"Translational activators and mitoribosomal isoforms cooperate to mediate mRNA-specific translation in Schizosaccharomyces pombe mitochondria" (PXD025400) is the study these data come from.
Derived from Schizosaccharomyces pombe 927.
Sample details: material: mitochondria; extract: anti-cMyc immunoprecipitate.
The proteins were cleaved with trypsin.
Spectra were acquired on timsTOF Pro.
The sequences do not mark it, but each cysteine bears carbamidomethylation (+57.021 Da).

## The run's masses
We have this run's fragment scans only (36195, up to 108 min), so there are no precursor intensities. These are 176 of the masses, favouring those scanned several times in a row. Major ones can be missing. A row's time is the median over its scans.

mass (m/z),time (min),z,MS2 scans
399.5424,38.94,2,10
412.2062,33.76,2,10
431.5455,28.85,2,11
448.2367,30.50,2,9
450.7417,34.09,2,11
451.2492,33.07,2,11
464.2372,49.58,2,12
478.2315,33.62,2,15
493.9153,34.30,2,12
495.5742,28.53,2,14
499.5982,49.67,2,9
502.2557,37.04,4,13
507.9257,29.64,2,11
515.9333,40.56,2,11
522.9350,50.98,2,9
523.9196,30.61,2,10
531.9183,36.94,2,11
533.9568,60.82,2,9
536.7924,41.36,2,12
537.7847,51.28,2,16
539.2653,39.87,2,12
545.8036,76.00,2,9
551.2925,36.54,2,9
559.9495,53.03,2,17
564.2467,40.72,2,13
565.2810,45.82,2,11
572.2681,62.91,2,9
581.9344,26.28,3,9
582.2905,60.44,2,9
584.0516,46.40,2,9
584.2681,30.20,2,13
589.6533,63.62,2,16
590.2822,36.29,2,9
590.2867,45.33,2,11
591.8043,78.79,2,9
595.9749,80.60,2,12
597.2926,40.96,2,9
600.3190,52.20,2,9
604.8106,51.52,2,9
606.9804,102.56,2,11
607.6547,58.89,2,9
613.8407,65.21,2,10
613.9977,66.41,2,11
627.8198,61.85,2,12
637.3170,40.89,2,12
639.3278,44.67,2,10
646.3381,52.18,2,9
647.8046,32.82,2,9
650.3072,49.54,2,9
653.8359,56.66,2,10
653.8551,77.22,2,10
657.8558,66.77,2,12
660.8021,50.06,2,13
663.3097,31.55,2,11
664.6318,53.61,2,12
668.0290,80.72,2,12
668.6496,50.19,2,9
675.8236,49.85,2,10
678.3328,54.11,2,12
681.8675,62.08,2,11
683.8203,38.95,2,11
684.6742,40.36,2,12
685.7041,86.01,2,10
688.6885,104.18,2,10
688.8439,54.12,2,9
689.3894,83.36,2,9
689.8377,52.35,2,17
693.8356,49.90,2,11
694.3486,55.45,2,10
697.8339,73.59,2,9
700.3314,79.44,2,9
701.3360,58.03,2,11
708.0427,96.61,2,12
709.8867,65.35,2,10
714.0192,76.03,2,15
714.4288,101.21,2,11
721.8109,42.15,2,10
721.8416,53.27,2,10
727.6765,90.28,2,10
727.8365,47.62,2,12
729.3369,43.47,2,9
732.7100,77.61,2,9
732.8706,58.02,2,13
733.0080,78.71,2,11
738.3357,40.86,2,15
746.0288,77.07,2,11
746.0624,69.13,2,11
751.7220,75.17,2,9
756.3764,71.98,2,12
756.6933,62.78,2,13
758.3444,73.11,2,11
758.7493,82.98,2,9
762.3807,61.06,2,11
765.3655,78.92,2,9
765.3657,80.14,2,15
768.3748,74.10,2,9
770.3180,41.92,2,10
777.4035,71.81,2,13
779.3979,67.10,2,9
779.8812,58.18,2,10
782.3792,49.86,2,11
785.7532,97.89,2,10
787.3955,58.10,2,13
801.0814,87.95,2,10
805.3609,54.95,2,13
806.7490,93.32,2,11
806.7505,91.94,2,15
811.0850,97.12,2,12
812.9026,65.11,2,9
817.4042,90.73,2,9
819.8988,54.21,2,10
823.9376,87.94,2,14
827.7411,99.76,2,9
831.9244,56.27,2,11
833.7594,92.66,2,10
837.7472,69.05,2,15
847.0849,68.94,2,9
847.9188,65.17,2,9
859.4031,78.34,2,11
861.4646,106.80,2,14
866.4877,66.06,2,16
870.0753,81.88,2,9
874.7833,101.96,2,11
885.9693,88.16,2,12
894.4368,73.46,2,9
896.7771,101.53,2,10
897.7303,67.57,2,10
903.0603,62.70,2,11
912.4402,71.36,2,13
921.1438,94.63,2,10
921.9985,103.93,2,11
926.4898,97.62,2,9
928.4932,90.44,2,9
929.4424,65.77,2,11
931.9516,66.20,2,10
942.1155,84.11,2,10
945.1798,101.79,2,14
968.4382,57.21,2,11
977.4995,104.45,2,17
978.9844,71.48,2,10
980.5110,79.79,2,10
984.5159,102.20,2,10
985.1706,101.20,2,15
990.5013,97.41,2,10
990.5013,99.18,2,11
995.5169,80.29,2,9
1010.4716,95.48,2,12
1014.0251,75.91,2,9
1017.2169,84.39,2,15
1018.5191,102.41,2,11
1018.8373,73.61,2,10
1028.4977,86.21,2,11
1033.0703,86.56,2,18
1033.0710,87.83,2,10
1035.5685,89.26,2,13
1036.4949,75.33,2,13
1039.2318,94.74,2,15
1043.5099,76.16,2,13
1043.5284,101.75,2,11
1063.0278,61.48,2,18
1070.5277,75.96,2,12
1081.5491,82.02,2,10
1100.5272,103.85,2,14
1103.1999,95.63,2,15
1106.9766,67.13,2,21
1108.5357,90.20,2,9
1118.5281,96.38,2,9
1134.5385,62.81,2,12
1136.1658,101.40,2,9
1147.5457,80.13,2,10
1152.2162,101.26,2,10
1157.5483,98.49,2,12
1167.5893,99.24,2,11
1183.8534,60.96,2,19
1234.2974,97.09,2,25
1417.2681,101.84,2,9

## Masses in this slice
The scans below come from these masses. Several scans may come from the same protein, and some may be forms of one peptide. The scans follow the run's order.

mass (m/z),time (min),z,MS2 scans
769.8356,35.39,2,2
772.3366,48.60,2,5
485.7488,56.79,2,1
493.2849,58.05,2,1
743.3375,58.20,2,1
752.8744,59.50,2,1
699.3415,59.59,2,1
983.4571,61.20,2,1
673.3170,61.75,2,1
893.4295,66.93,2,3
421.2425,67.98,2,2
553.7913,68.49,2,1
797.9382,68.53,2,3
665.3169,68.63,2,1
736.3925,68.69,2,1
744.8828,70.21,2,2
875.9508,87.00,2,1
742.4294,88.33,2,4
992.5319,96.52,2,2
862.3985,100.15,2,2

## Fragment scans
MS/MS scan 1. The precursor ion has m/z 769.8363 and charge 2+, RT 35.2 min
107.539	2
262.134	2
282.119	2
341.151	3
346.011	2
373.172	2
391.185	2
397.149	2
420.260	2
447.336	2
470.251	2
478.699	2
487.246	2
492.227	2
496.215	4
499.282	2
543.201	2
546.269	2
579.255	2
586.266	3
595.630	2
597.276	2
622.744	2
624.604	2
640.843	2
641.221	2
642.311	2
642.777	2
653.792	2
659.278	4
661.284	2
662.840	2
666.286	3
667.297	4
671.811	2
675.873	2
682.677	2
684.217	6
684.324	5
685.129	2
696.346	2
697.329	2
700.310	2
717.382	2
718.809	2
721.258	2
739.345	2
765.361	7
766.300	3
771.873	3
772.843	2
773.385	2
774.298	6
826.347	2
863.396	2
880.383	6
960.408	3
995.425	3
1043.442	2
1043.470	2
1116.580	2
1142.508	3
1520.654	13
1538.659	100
Annotated peaks:
1538.659  precursor
765.361  y7
774.298  b7
880.383  y8
496.215  b5
659.278  b6
960.408  b9
1142.508  y10
666.286  y6
397.149  b4
492.227  y4
1043.442  y9
579.255  y5
373.172  y3-H2O
391.185  y3
282.119  b3
Possible identities:
1. HGSDVYDVSSTEDK (confidence 99%)

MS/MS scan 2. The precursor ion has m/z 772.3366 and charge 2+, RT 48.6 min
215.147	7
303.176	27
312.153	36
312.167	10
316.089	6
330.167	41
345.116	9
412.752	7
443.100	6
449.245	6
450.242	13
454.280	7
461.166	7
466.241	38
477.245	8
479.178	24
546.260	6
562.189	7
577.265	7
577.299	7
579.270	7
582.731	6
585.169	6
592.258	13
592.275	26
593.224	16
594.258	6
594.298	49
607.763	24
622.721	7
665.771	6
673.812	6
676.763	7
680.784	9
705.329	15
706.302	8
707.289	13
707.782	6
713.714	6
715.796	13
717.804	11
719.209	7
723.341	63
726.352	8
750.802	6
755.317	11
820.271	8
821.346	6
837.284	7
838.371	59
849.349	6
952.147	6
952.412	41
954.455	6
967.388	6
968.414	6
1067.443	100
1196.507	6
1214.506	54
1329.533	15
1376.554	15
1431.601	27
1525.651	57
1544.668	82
Annotated peaks:
1067.443  y8
723.341  y5
838.371  y6
1214.506  y9
594.298  y4
330.167  b3
952.412  y7
466.241  y3
312.153  b3-H2O
303.176  y2
479.178  internal-TDFD
607.763  y9++
705.329  y5-H2O
1329.533  y10
715.796  y11++
592.258  b5
707.289  y11-NH3++
706.302  b6
577.265  y4-NH3
1196.507  y9-H2O
821.346  b7
Possible identities:
1. LTDFDNDEQYQR (confidence 99%)

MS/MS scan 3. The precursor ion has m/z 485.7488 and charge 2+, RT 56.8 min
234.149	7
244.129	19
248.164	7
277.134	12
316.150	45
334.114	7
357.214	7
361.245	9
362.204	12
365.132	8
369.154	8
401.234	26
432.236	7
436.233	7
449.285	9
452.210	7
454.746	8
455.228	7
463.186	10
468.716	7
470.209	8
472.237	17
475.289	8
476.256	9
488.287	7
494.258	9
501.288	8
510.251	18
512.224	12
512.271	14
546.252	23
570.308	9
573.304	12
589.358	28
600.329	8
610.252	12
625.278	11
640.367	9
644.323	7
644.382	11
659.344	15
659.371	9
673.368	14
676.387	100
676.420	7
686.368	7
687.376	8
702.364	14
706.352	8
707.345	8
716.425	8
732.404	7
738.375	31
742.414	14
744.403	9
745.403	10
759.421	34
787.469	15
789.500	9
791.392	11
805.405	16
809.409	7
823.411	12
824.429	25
Annotated peaks:
676.387  y6
316.150  internal-SLD
759.421  y7-CH4SO
589.358  y5
546.252  b5-CH4SO
805.405  y7-H2O
659.344  b6-CH4SO
823.411  y7
610.252  b5
463.186  internal-M[Oxidation]SLD
361.245  y3
659.371  y6-NH3
248.164  y2
Possible identities:
1. FM[Oxidation]SLDLTK (confidence 99%)

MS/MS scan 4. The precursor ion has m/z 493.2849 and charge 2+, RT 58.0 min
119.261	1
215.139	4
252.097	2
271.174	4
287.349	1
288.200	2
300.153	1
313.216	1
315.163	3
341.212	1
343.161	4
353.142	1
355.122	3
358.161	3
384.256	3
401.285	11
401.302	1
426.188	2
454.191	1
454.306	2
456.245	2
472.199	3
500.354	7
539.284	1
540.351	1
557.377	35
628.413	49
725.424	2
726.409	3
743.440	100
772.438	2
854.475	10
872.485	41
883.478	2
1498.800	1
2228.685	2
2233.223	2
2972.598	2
Annotated peaks:
743.440  y7
628.413  y6
872.485  y8
557.377  y5
401.285  y3
854.475  y8-H2O
500.354  y4
271.174  y2-NH3
343.161  internal-DAGV
215.139  a2
358.161  b3
726.409  y7-NH3
384.256  y3-NH3
725.424  y7-H2O
288.200  y2
540.351  y5-NH3
Possible identities:
1. LEDAGVILR (confidence 99%)

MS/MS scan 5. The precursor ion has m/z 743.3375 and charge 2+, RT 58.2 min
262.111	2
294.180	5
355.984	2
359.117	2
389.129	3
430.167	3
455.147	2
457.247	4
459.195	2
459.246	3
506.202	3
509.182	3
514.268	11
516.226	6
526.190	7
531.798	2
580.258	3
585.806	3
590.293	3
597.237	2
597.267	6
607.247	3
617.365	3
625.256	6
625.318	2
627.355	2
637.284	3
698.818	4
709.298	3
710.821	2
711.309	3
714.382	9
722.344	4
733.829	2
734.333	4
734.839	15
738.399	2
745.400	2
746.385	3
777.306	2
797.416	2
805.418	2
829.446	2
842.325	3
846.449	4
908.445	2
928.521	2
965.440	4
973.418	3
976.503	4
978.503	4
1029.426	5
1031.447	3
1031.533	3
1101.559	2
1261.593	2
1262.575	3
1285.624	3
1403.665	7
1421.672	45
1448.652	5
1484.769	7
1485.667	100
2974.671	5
Annotated peaks:
1485.667  precursor
514.268  y4
714.382  y6
526.190  b5
597.267  a6
625.256  b6
1029.426  b10
294.180  y2
734.333  precursor-H2O++
457.247  y3
965.440  b10-CH4SO
1031.533  y9
430.167  b8++
607.247  b6-H2O
797.416  y7-CH4SO
1261.593  y11
627.355  y5
455.147  b4
Possible identities:
1. HSDDAVM[Oxidation]SLGYFK (confidence 99%)

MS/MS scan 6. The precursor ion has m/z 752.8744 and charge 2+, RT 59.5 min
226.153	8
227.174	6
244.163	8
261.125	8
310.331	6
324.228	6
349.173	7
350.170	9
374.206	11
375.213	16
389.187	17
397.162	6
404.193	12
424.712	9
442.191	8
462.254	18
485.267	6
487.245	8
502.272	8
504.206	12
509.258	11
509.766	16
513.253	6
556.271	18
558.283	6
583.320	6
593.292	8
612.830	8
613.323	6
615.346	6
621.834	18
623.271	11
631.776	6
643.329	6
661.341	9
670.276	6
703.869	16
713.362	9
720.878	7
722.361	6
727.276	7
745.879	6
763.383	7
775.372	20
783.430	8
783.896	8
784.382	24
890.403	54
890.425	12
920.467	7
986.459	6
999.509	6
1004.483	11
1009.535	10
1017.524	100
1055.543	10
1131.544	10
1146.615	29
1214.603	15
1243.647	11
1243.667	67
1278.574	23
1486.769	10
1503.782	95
Annotated peaks:
890.403  y8
1278.574  y11
775.372  y7
404.193  y3
504.206  internal-M[Oxidation]QLD
374.206  b3
1131.544  y10
661.341  y6
713.362  b6-NH3
502.272  b4
244.163  y2
226.153  y2-H2O
720.878  precursor-CH4SO++
643.329  y6-H2O
227.174  b2
615.346  b5
986.459  y9-NH3
Possible identities:
1. LIM[Oxidation]QLDNGSLCPK (confidence 99%)

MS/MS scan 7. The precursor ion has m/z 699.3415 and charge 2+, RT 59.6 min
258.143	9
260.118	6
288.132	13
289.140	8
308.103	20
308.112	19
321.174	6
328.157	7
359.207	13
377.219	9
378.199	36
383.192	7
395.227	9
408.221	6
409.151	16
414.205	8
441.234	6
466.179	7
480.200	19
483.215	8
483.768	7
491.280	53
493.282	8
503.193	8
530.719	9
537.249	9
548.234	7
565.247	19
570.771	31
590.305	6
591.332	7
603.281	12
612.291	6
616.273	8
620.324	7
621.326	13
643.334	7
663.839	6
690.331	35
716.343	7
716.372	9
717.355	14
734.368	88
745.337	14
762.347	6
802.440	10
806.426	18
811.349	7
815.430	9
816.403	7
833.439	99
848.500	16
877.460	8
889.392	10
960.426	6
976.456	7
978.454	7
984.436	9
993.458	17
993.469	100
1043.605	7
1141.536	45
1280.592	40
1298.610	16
Annotated peaks:
993.469  y9
833.439  y8
734.368  y7
491.280  y5
1280.592  y12-H2O
378.199  y4
690.331  precursor-H2O++
570.771  y10++
565.247  b5
1298.610  y12
717.355  y7-NH3
889.392  b8-H2O
815.430  y8-H2O
258.143  b3
537.249  a5
503.193  internal-CVNE
466.179  internal-GTFC
976.456  y9-NH3
620.324  y6
816.403  y8-NH3
321.174  y3
408.221  y8-H2O++
612.291  y11-H2O++
Possible identities:
1. VGTFCVNELGSSK (confidence 99%)

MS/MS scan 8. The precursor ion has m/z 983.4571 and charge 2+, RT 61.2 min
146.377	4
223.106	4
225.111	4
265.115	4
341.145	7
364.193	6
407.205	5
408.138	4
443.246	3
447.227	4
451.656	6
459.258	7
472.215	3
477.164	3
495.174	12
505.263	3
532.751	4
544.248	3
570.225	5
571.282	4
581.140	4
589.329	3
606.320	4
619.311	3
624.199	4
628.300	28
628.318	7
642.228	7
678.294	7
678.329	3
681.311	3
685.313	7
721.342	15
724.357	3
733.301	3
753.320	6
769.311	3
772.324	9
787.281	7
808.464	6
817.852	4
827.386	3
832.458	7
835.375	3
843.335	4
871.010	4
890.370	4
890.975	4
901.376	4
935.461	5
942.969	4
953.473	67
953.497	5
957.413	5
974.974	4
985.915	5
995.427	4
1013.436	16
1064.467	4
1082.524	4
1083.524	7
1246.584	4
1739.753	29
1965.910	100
Annotated peaks:
1965.910  precursor
953.473  y9
1739.753  y15
628.300  y6
1013.436  b8
721.342  b6
495.174  internal-SYED
459.258  b4-H2O
935.461  y9-H2O
571.282  y5
1082.524  y10
532.751  y10-H2O++
995.427  b8-H2O
606.320  b5
817.852  y14-H2O++
Possible identities:
1. LLSYEDYEPEVGEGHTK (confidence 90%)

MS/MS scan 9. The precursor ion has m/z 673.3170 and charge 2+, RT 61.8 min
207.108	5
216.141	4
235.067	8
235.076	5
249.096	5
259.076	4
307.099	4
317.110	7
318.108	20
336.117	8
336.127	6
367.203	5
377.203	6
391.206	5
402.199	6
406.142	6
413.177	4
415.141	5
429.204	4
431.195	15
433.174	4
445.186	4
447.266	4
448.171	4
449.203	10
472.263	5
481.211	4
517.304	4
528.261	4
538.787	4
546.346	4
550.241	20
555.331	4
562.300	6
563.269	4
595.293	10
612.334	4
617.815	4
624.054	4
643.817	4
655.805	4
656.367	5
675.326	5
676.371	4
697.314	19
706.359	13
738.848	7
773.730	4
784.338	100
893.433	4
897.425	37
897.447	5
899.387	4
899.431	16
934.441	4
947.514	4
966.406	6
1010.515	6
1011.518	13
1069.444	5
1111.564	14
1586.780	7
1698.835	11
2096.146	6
Annotated peaks:
784.338  y6
897.425  y7
318.108  b3-H2O
550.241  y4
697.314  y5
431.195  b4-H2O
1111.564  y9
449.203  b4
1010.515  y8
562.300  b5
336.127  b3
235.076  b2
897.447  b8
Possible identities:
1. M[Oxidation]STLISFTCNR (confidence 99%)

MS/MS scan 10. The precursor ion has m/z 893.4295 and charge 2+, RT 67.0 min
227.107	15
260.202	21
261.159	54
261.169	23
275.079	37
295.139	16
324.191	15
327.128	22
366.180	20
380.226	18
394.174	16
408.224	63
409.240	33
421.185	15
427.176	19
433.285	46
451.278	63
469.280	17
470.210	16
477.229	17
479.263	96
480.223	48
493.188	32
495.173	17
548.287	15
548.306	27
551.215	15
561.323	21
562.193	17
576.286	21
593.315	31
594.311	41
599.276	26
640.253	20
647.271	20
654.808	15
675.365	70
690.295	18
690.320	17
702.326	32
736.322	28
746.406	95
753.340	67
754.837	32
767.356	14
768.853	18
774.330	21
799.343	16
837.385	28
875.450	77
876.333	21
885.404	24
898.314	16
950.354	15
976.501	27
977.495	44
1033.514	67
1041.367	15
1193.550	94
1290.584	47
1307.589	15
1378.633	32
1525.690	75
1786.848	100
Annotated peaks:
479.263  b4
746.406  y7
1193.550  y11
875.450  y8
1525.690  y14
675.365  y6
1033.514  y10
753.340  b6
408.224  b3
261.159  b2
480.223  internal-FFAN
1290.584  y12-NH3
275.079  internal-NC
493.188  internal-FANC
754.837  y14-NH3++
1378.633  y13
593.315  b5
736.322  b6-NH3
976.501  y9
260.202  y2
561.323  y5
576.286  b5-NH3
366.180  internal-FFA
380.226  a3
1307.589  y12
Possible identities:
1. IFFANCGTEANETALK (confidence 99%)

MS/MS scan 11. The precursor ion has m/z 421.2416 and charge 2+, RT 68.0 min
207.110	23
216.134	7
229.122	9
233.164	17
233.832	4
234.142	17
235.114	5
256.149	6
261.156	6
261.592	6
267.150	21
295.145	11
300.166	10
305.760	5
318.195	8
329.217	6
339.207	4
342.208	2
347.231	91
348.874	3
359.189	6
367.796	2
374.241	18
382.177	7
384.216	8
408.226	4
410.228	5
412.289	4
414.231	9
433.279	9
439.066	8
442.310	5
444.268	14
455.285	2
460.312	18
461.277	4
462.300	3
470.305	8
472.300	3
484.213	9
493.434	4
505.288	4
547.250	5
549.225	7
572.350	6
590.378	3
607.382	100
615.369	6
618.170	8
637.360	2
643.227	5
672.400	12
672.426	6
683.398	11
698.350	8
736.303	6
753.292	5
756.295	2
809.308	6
Annotated peaks:
607.382  y5
347.231  y3
207.110  a2
267.150  internal-FF-CO
460.312  y4
234.142  y2
295.145  internal-FF
216.134  y2-H2O
382.177  b3
329.217  y3-H2O
442.310  y4-H2O
461.277  internal-FIIS
408.226  internal-FFI
Possible identities:
1. SFFIISK (confidence 99%)

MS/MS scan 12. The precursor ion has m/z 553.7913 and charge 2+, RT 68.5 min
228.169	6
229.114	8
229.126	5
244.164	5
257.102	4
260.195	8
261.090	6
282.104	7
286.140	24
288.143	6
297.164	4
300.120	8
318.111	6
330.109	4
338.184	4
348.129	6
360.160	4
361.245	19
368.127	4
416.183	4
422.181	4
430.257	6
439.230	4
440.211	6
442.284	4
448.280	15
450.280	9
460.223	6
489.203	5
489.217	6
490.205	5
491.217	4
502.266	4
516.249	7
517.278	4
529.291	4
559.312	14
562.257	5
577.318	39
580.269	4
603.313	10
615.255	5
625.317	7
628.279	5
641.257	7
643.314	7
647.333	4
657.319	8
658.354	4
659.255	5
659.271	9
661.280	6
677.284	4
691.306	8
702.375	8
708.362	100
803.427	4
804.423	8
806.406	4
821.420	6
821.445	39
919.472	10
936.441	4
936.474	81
Annotated peaks:
708.362  y6
936.474  y8
577.318  y5
821.445  y7
286.140  b3
361.245  y3
448.280  y4
559.312  y5-H2O
804.423  y7-NH3
260.195  y2
261.090  internal-ME
460.223  y8-NH3++
489.203  internal-DIME
803.427  y7-H2O
360.160  internal-DIM
Possible identities:
1. GLDIMESTLK (confidence 99%)

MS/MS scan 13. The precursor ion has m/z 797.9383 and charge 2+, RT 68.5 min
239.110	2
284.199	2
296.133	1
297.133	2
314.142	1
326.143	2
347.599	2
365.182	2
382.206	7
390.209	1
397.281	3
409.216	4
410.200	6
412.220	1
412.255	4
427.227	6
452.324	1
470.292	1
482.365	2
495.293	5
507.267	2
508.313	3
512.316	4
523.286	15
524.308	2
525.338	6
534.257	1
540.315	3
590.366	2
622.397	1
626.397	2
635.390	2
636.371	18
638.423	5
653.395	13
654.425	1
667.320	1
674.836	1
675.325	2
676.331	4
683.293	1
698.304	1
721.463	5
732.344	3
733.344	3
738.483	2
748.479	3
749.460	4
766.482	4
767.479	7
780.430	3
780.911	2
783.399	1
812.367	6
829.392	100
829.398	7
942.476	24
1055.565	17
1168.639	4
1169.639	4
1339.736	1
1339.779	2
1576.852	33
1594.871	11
Annotated peaks:
829.392  y8
942.476  y9
636.371  b6-NH3
1055.565  y10
523.286  b5-NH3
653.395  b6
1594.871  precursor
410.200  b4-NH3
427.227  b4
812.367  y8-NH3
749.460  b7-NH3
766.482  b7
409.216  b4-H2O
412.255  internal-QGLL
1169.639  y11 13C
512.316  a5
1168.639  y11
540.315  b5
748.479  b7-H2O
397.281  internal-GLLL
732.344  y7
675.325  y6
738.483  a7
284.199  internal-GLL
635.390  b6-H2O
239.110  b2-H2O
390.209  y3
314.142  b3
296.133  b3-H2O
Possible identities:
1. QQGLLLLPGGNNNTR (confidence 99%)

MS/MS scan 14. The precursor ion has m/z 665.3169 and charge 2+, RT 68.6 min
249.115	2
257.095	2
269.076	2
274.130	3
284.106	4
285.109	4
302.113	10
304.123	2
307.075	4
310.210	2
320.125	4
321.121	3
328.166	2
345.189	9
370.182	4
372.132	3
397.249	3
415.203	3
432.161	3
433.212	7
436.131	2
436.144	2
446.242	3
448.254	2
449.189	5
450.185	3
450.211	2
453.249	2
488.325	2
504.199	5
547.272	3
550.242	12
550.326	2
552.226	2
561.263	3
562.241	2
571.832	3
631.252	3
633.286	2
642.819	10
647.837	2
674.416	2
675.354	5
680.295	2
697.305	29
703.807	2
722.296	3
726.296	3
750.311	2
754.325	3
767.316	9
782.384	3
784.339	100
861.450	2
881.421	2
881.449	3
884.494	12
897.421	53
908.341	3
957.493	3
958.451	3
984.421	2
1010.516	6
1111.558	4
Compared with scan 9, the neutral mass is about 16.00 Da lighter. Shared peaks include that scan's y4, y5, y6, y7, y8 and y9. Shifted by that mass: that scan's b3 to 320.125, b4 to 433.212, b8 to 881.449.
Annotated peaks:
784.339  y6
897.421  y7
697.305  y5
550.242  y4
302.113  b3-H2O
767.316  y6-NH3
433.212  b4
1010.516  y8
449.189  y3
320.125  b3
1111.558  y9
547.272  y9-H2O++
415.203  b4-H2O
881.449  b8
432.161  y3-NH3
680.295  y5-NH3
Possible identities:
1. MSTLISFTCNR (confidence 99%)

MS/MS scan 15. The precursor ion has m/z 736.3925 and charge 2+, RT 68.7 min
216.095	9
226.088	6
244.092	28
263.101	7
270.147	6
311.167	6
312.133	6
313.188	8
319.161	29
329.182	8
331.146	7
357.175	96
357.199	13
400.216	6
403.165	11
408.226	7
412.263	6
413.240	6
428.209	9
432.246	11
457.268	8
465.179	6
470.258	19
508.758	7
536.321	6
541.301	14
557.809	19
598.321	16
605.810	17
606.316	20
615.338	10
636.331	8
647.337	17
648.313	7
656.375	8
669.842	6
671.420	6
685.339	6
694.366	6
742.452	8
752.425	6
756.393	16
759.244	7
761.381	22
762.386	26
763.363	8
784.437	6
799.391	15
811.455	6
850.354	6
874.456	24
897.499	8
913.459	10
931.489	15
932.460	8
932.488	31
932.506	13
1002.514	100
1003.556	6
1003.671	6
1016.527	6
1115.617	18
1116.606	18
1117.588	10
Annotated peaks:
1002.514  y10
357.175  b3
319.161  y3
244.092  b2
874.456  y8
761.381  y7
470.258  b4
1115.617  y11
647.337  y6
598.321  b6
931.489  y9
541.301  b5
432.246  y4
913.459  y9-H2O
216.095  a2
329.182  a3
694.366  b7-NH3
Possible identities:
1. NELIAGINNTIDGK (confidence 99%)

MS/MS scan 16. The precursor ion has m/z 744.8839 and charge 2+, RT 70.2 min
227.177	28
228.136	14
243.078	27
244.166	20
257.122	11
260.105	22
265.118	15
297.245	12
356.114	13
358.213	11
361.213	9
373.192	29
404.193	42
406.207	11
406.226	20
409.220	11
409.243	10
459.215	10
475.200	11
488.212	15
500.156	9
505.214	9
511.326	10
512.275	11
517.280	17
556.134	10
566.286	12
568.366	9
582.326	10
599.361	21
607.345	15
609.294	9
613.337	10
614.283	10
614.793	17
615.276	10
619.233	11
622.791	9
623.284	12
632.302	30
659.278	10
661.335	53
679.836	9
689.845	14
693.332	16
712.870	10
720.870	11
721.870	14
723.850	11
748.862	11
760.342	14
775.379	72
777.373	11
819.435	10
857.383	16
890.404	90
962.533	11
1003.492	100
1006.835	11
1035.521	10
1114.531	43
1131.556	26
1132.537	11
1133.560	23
Relative to scan 6, the neutral mass is about 15.98 Da lighter. Shared peaks include that scan's b2, y2, y3, y6, y7, y8 and y10. Moved by the same mass: scan 6's b5 to 599.361.
Annotated peaks:
1003.492  y9
890.404  y8
775.379  y7
661.335  y6
1114.531  y10-NH3
404.193  y3
373.192  internal-IMQ
227.177  b2
1131.556  y10
260.105  internal-MQ
599.361  b5
244.166  y2
517.280  y4
623.284  y11-NH3++
566.286  y10++
358.213  b3
582.326  b5-NH3
622.791  y11-H2O++
679.836  y12-NH3++
Possible identities:
1. LIMQLDNGSLCPK (confidence 99%)

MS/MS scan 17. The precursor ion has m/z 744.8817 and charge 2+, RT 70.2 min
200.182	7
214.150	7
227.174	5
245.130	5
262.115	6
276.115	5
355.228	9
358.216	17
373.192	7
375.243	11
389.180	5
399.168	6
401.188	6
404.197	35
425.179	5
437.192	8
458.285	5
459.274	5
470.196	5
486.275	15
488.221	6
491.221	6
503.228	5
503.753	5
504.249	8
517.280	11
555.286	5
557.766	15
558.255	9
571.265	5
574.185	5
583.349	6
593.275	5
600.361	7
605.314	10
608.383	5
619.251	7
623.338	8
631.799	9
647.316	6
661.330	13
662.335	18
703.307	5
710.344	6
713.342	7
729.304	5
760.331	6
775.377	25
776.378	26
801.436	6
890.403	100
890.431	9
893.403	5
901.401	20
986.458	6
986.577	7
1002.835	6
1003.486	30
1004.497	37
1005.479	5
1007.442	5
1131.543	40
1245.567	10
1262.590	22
The same precursor as scan 16 and at about the same time. Shared peaks include scan 16's b3, y3, y4, y6, y7, y8, y9 and y10.
Annotated peaks:
890.403  y8
1131.543  y10
1004.497  y9 13C
404.197  y3
1003.486  y9
775.377  y7
1262.590  y11
358.216  b3
557.766  y10-NH3++
486.275  b4
661.330  y6
517.280  y4
1245.567  y11-NH3
631.799  y11++
437.192  y8-NH3++
373.192  internal-IMQ
488.221  internal-MQLD
986.458  y9-NH3
227.174  b2
245.130  internal-IM
Possible identities:
1. LIMQLDNGSLCPK (confidence 99%)

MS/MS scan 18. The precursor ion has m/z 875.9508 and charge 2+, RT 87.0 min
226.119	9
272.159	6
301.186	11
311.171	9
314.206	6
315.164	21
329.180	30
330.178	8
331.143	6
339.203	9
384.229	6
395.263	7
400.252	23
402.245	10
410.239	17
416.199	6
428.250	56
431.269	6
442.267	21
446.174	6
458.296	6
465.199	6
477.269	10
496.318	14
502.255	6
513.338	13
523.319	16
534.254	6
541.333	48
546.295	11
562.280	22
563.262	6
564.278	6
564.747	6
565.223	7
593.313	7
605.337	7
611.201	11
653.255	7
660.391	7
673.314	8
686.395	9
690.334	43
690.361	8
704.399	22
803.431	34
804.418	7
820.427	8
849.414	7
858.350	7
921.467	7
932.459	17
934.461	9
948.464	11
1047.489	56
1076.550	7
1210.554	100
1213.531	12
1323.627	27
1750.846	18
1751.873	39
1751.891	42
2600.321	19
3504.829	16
Annotated peaks:
1210.554  y10
1047.489  y9
428.250  b5
541.333  b6
690.334  y6
329.180  internal-GASL
1323.627  y11
400.252  a5
562.280  y5
704.399  b7
315.164  b4
410.239  b5-H2O
932.459  y8
523.319  b6-H2O
513.338  a6
948.464  b9
477.269  internal-SLIY
402.245  y4
686.395  b7-H2O
673.314  y6-NH3
314.206  internal-SLI
272.159  internal-ASL
331.143  internal-CGL
Possible identities:
1. VGASLIYDEIQCGLGR (confidence 99%)

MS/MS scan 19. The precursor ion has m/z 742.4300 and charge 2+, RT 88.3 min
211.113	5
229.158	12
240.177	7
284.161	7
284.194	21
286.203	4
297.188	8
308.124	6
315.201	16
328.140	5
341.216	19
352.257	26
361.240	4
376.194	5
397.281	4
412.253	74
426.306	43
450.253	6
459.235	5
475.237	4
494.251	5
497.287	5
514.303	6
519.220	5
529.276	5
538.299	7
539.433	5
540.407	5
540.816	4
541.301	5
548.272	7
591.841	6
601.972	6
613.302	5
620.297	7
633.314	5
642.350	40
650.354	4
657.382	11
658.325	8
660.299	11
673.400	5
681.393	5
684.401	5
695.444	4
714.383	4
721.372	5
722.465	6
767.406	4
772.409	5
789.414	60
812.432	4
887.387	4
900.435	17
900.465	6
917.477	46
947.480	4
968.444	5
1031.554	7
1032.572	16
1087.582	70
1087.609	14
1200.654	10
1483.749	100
Annotated peaks:
412.253  y4
1087.582  y10
789.414  y7
917.477  y8
642.350  y6
284.194  b3
900.435  y8-NH3
315.201  y3
657.382  y12++
1200.654  y11
591.841  y11-H2O++
459.235  y8++
541.301  y5
397.281  b4
695.444  b7
Possible identities:
1. GLLLGLQFTEPPAK (confidence 99%)

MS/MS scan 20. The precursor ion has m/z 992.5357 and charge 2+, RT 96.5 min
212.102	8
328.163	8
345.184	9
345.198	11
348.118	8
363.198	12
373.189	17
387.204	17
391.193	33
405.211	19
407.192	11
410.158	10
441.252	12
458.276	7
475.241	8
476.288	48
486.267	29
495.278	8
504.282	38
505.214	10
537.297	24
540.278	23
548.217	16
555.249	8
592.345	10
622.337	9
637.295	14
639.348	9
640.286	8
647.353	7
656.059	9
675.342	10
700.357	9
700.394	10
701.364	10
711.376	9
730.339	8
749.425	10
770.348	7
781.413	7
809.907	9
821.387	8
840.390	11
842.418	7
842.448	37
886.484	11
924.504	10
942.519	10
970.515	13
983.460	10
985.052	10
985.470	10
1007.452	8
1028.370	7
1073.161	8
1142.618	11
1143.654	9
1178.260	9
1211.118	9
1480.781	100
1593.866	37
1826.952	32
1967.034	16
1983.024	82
Annotated peaks:
1480.781  y13
476.288  a5
504.282  b5
842.448  y7
1593.866  y14
391.193  b4
486.267  b5-H2O
537.297  y4
540.278  internal-PNQSI
405.211  internal-VAAY
373.189  b4-H2O
1142.618  b11
639.348  internal-PNQSIV
700.357  y5
Possible identities:
1. GVSFLPNQSIVAAYNYIK (confidence 90%)

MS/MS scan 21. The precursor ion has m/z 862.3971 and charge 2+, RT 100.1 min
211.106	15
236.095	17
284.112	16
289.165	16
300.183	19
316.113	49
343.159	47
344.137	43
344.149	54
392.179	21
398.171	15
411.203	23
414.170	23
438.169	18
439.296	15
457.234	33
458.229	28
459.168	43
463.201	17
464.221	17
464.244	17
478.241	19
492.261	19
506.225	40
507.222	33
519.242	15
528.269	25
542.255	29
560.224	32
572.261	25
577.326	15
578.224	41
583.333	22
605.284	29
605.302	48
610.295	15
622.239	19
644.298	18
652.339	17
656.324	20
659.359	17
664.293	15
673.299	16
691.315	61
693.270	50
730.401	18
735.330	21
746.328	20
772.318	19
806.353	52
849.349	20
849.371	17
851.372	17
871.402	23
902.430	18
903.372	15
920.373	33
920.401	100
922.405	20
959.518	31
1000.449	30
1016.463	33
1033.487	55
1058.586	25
Annotated peaks:
920.401  b8
691.315  y6
1033.487  b9
344.149  internal-VED
316.113  internal-EDA
343.159  b3
578.224  y5
506.225  b4
1016.463  b9-NH3
560.224  y5-H2O
605.284  b5
392.179  internal-IDY
463.201  y4
849.371  b7
673.299  y6-H2O
211.106  b2-NH3
903.372  b8-NH3
Possible identities:
1. NIDYVEDALIDDIDT (confidence 99%)

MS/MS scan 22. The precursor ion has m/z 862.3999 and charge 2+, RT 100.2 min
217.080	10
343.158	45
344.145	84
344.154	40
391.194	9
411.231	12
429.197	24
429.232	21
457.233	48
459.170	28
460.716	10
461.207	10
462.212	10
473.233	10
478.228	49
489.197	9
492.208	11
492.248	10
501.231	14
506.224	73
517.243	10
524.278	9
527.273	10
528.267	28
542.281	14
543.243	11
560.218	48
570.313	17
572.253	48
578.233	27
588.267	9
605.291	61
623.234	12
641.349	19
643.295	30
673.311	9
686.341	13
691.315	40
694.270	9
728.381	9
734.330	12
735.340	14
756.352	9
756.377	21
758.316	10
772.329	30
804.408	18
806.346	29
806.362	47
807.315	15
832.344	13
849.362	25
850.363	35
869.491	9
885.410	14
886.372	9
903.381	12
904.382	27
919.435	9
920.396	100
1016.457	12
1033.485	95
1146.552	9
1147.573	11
Same precursor as scan 21 and at about the same time. The peaks in common include scan 21's b3, b4, b5, b7, b8, b9, y5 and y6.
Annotated peaks:
920.396  b8
1033.485  b9
344.145  internal-VED
506.224  b4
605.291  b5
478.228  a4
560.218  y5-H2O
343.158  b3
691.315  y6
459.170  internal-DDID
578.233  y5
849.362  b7
429.197  internal-EDAL
804.408  y7
832.344  b7-NH3
734.330  b6
903.381  b8-NH3
1016.457  b9-NH3
217.080  y2-H2O
673.311  y6-H2O
1146.552  b10
489.197  b4-NH3
588.267  b5-NH3
Possible identities:
1. NIDYVEDALIDDIDT (confidence 99%)

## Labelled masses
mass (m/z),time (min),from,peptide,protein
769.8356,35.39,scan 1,HGSDVYDVSSTEDK,spo14
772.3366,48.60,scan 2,LTDFDNDEQYQR,spo14
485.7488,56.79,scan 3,FM[Oxidation]SLDLTK,spo14
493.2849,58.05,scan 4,LEDAGVILR,spo14
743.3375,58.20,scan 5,HSDDAVM[Oxidation]SLGYFK,spo14
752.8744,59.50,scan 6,LIM[Oxidation]QLDNGSLCPK,SPBC530.09c
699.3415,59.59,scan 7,VGTFCVNELGSSK,arg1
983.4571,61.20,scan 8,LLSYEDYEPEVGEGHTK,spo14
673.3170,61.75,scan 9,M[Oxidation]STLISFTCNR,SPBC530.09c
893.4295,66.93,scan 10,IFFANCGTEANETALK,arg1
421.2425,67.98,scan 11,SFFIISK,spo14
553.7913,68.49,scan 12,GLDIMESTLK,arg1
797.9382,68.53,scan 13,QQGLLLLPGGNNNTR,arg1
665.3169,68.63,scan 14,MSTLISFTCNR,SPBC530.09c
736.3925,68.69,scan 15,NELIAGINNTIDGK,spo14
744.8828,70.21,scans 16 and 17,LIMQLDNGSLCPK,SPBC530.09c
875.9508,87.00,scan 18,VGASLIYDEIQCGLGR,arg1
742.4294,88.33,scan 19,GLLLGLQFTEPPAK,arg1
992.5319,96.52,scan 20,GVSFLPNQSIVAAYNYIK,spo14
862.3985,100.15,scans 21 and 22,NIDYVEDALIDDIDT,SPBC530.09c

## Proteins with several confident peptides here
- Scans 1, 2, 3, 4, 5, 8, 11, 15 and 20: 9 peptides of Membrane glycoprotein spo14 (spo14, Q10659). These scans cover residues 40-56, 67-93, 116-127, 146-152, 162-175, 209-226, 283-290 and 338-346 of its 395 residues.
- Scans 6, 9, 14, 16, 17, 21 and 22: 3 peptides of Putative mannose 6-phosphate receptor-like protein C530.09c (SPBC530.09c, O59745). These scans cover residues 137-149, 155-165 and 282-296 of its 296 residues.
- Scans 7, 10, 12, 13, 18 and 19: 6 peptides of Probable acetylornithine aminotransferase, mitochondrial (arg1, O74548). These scans cover residues 139-154, 256-271, 333-345, 379-392, 399-413 and 428-437 of its 441 residues.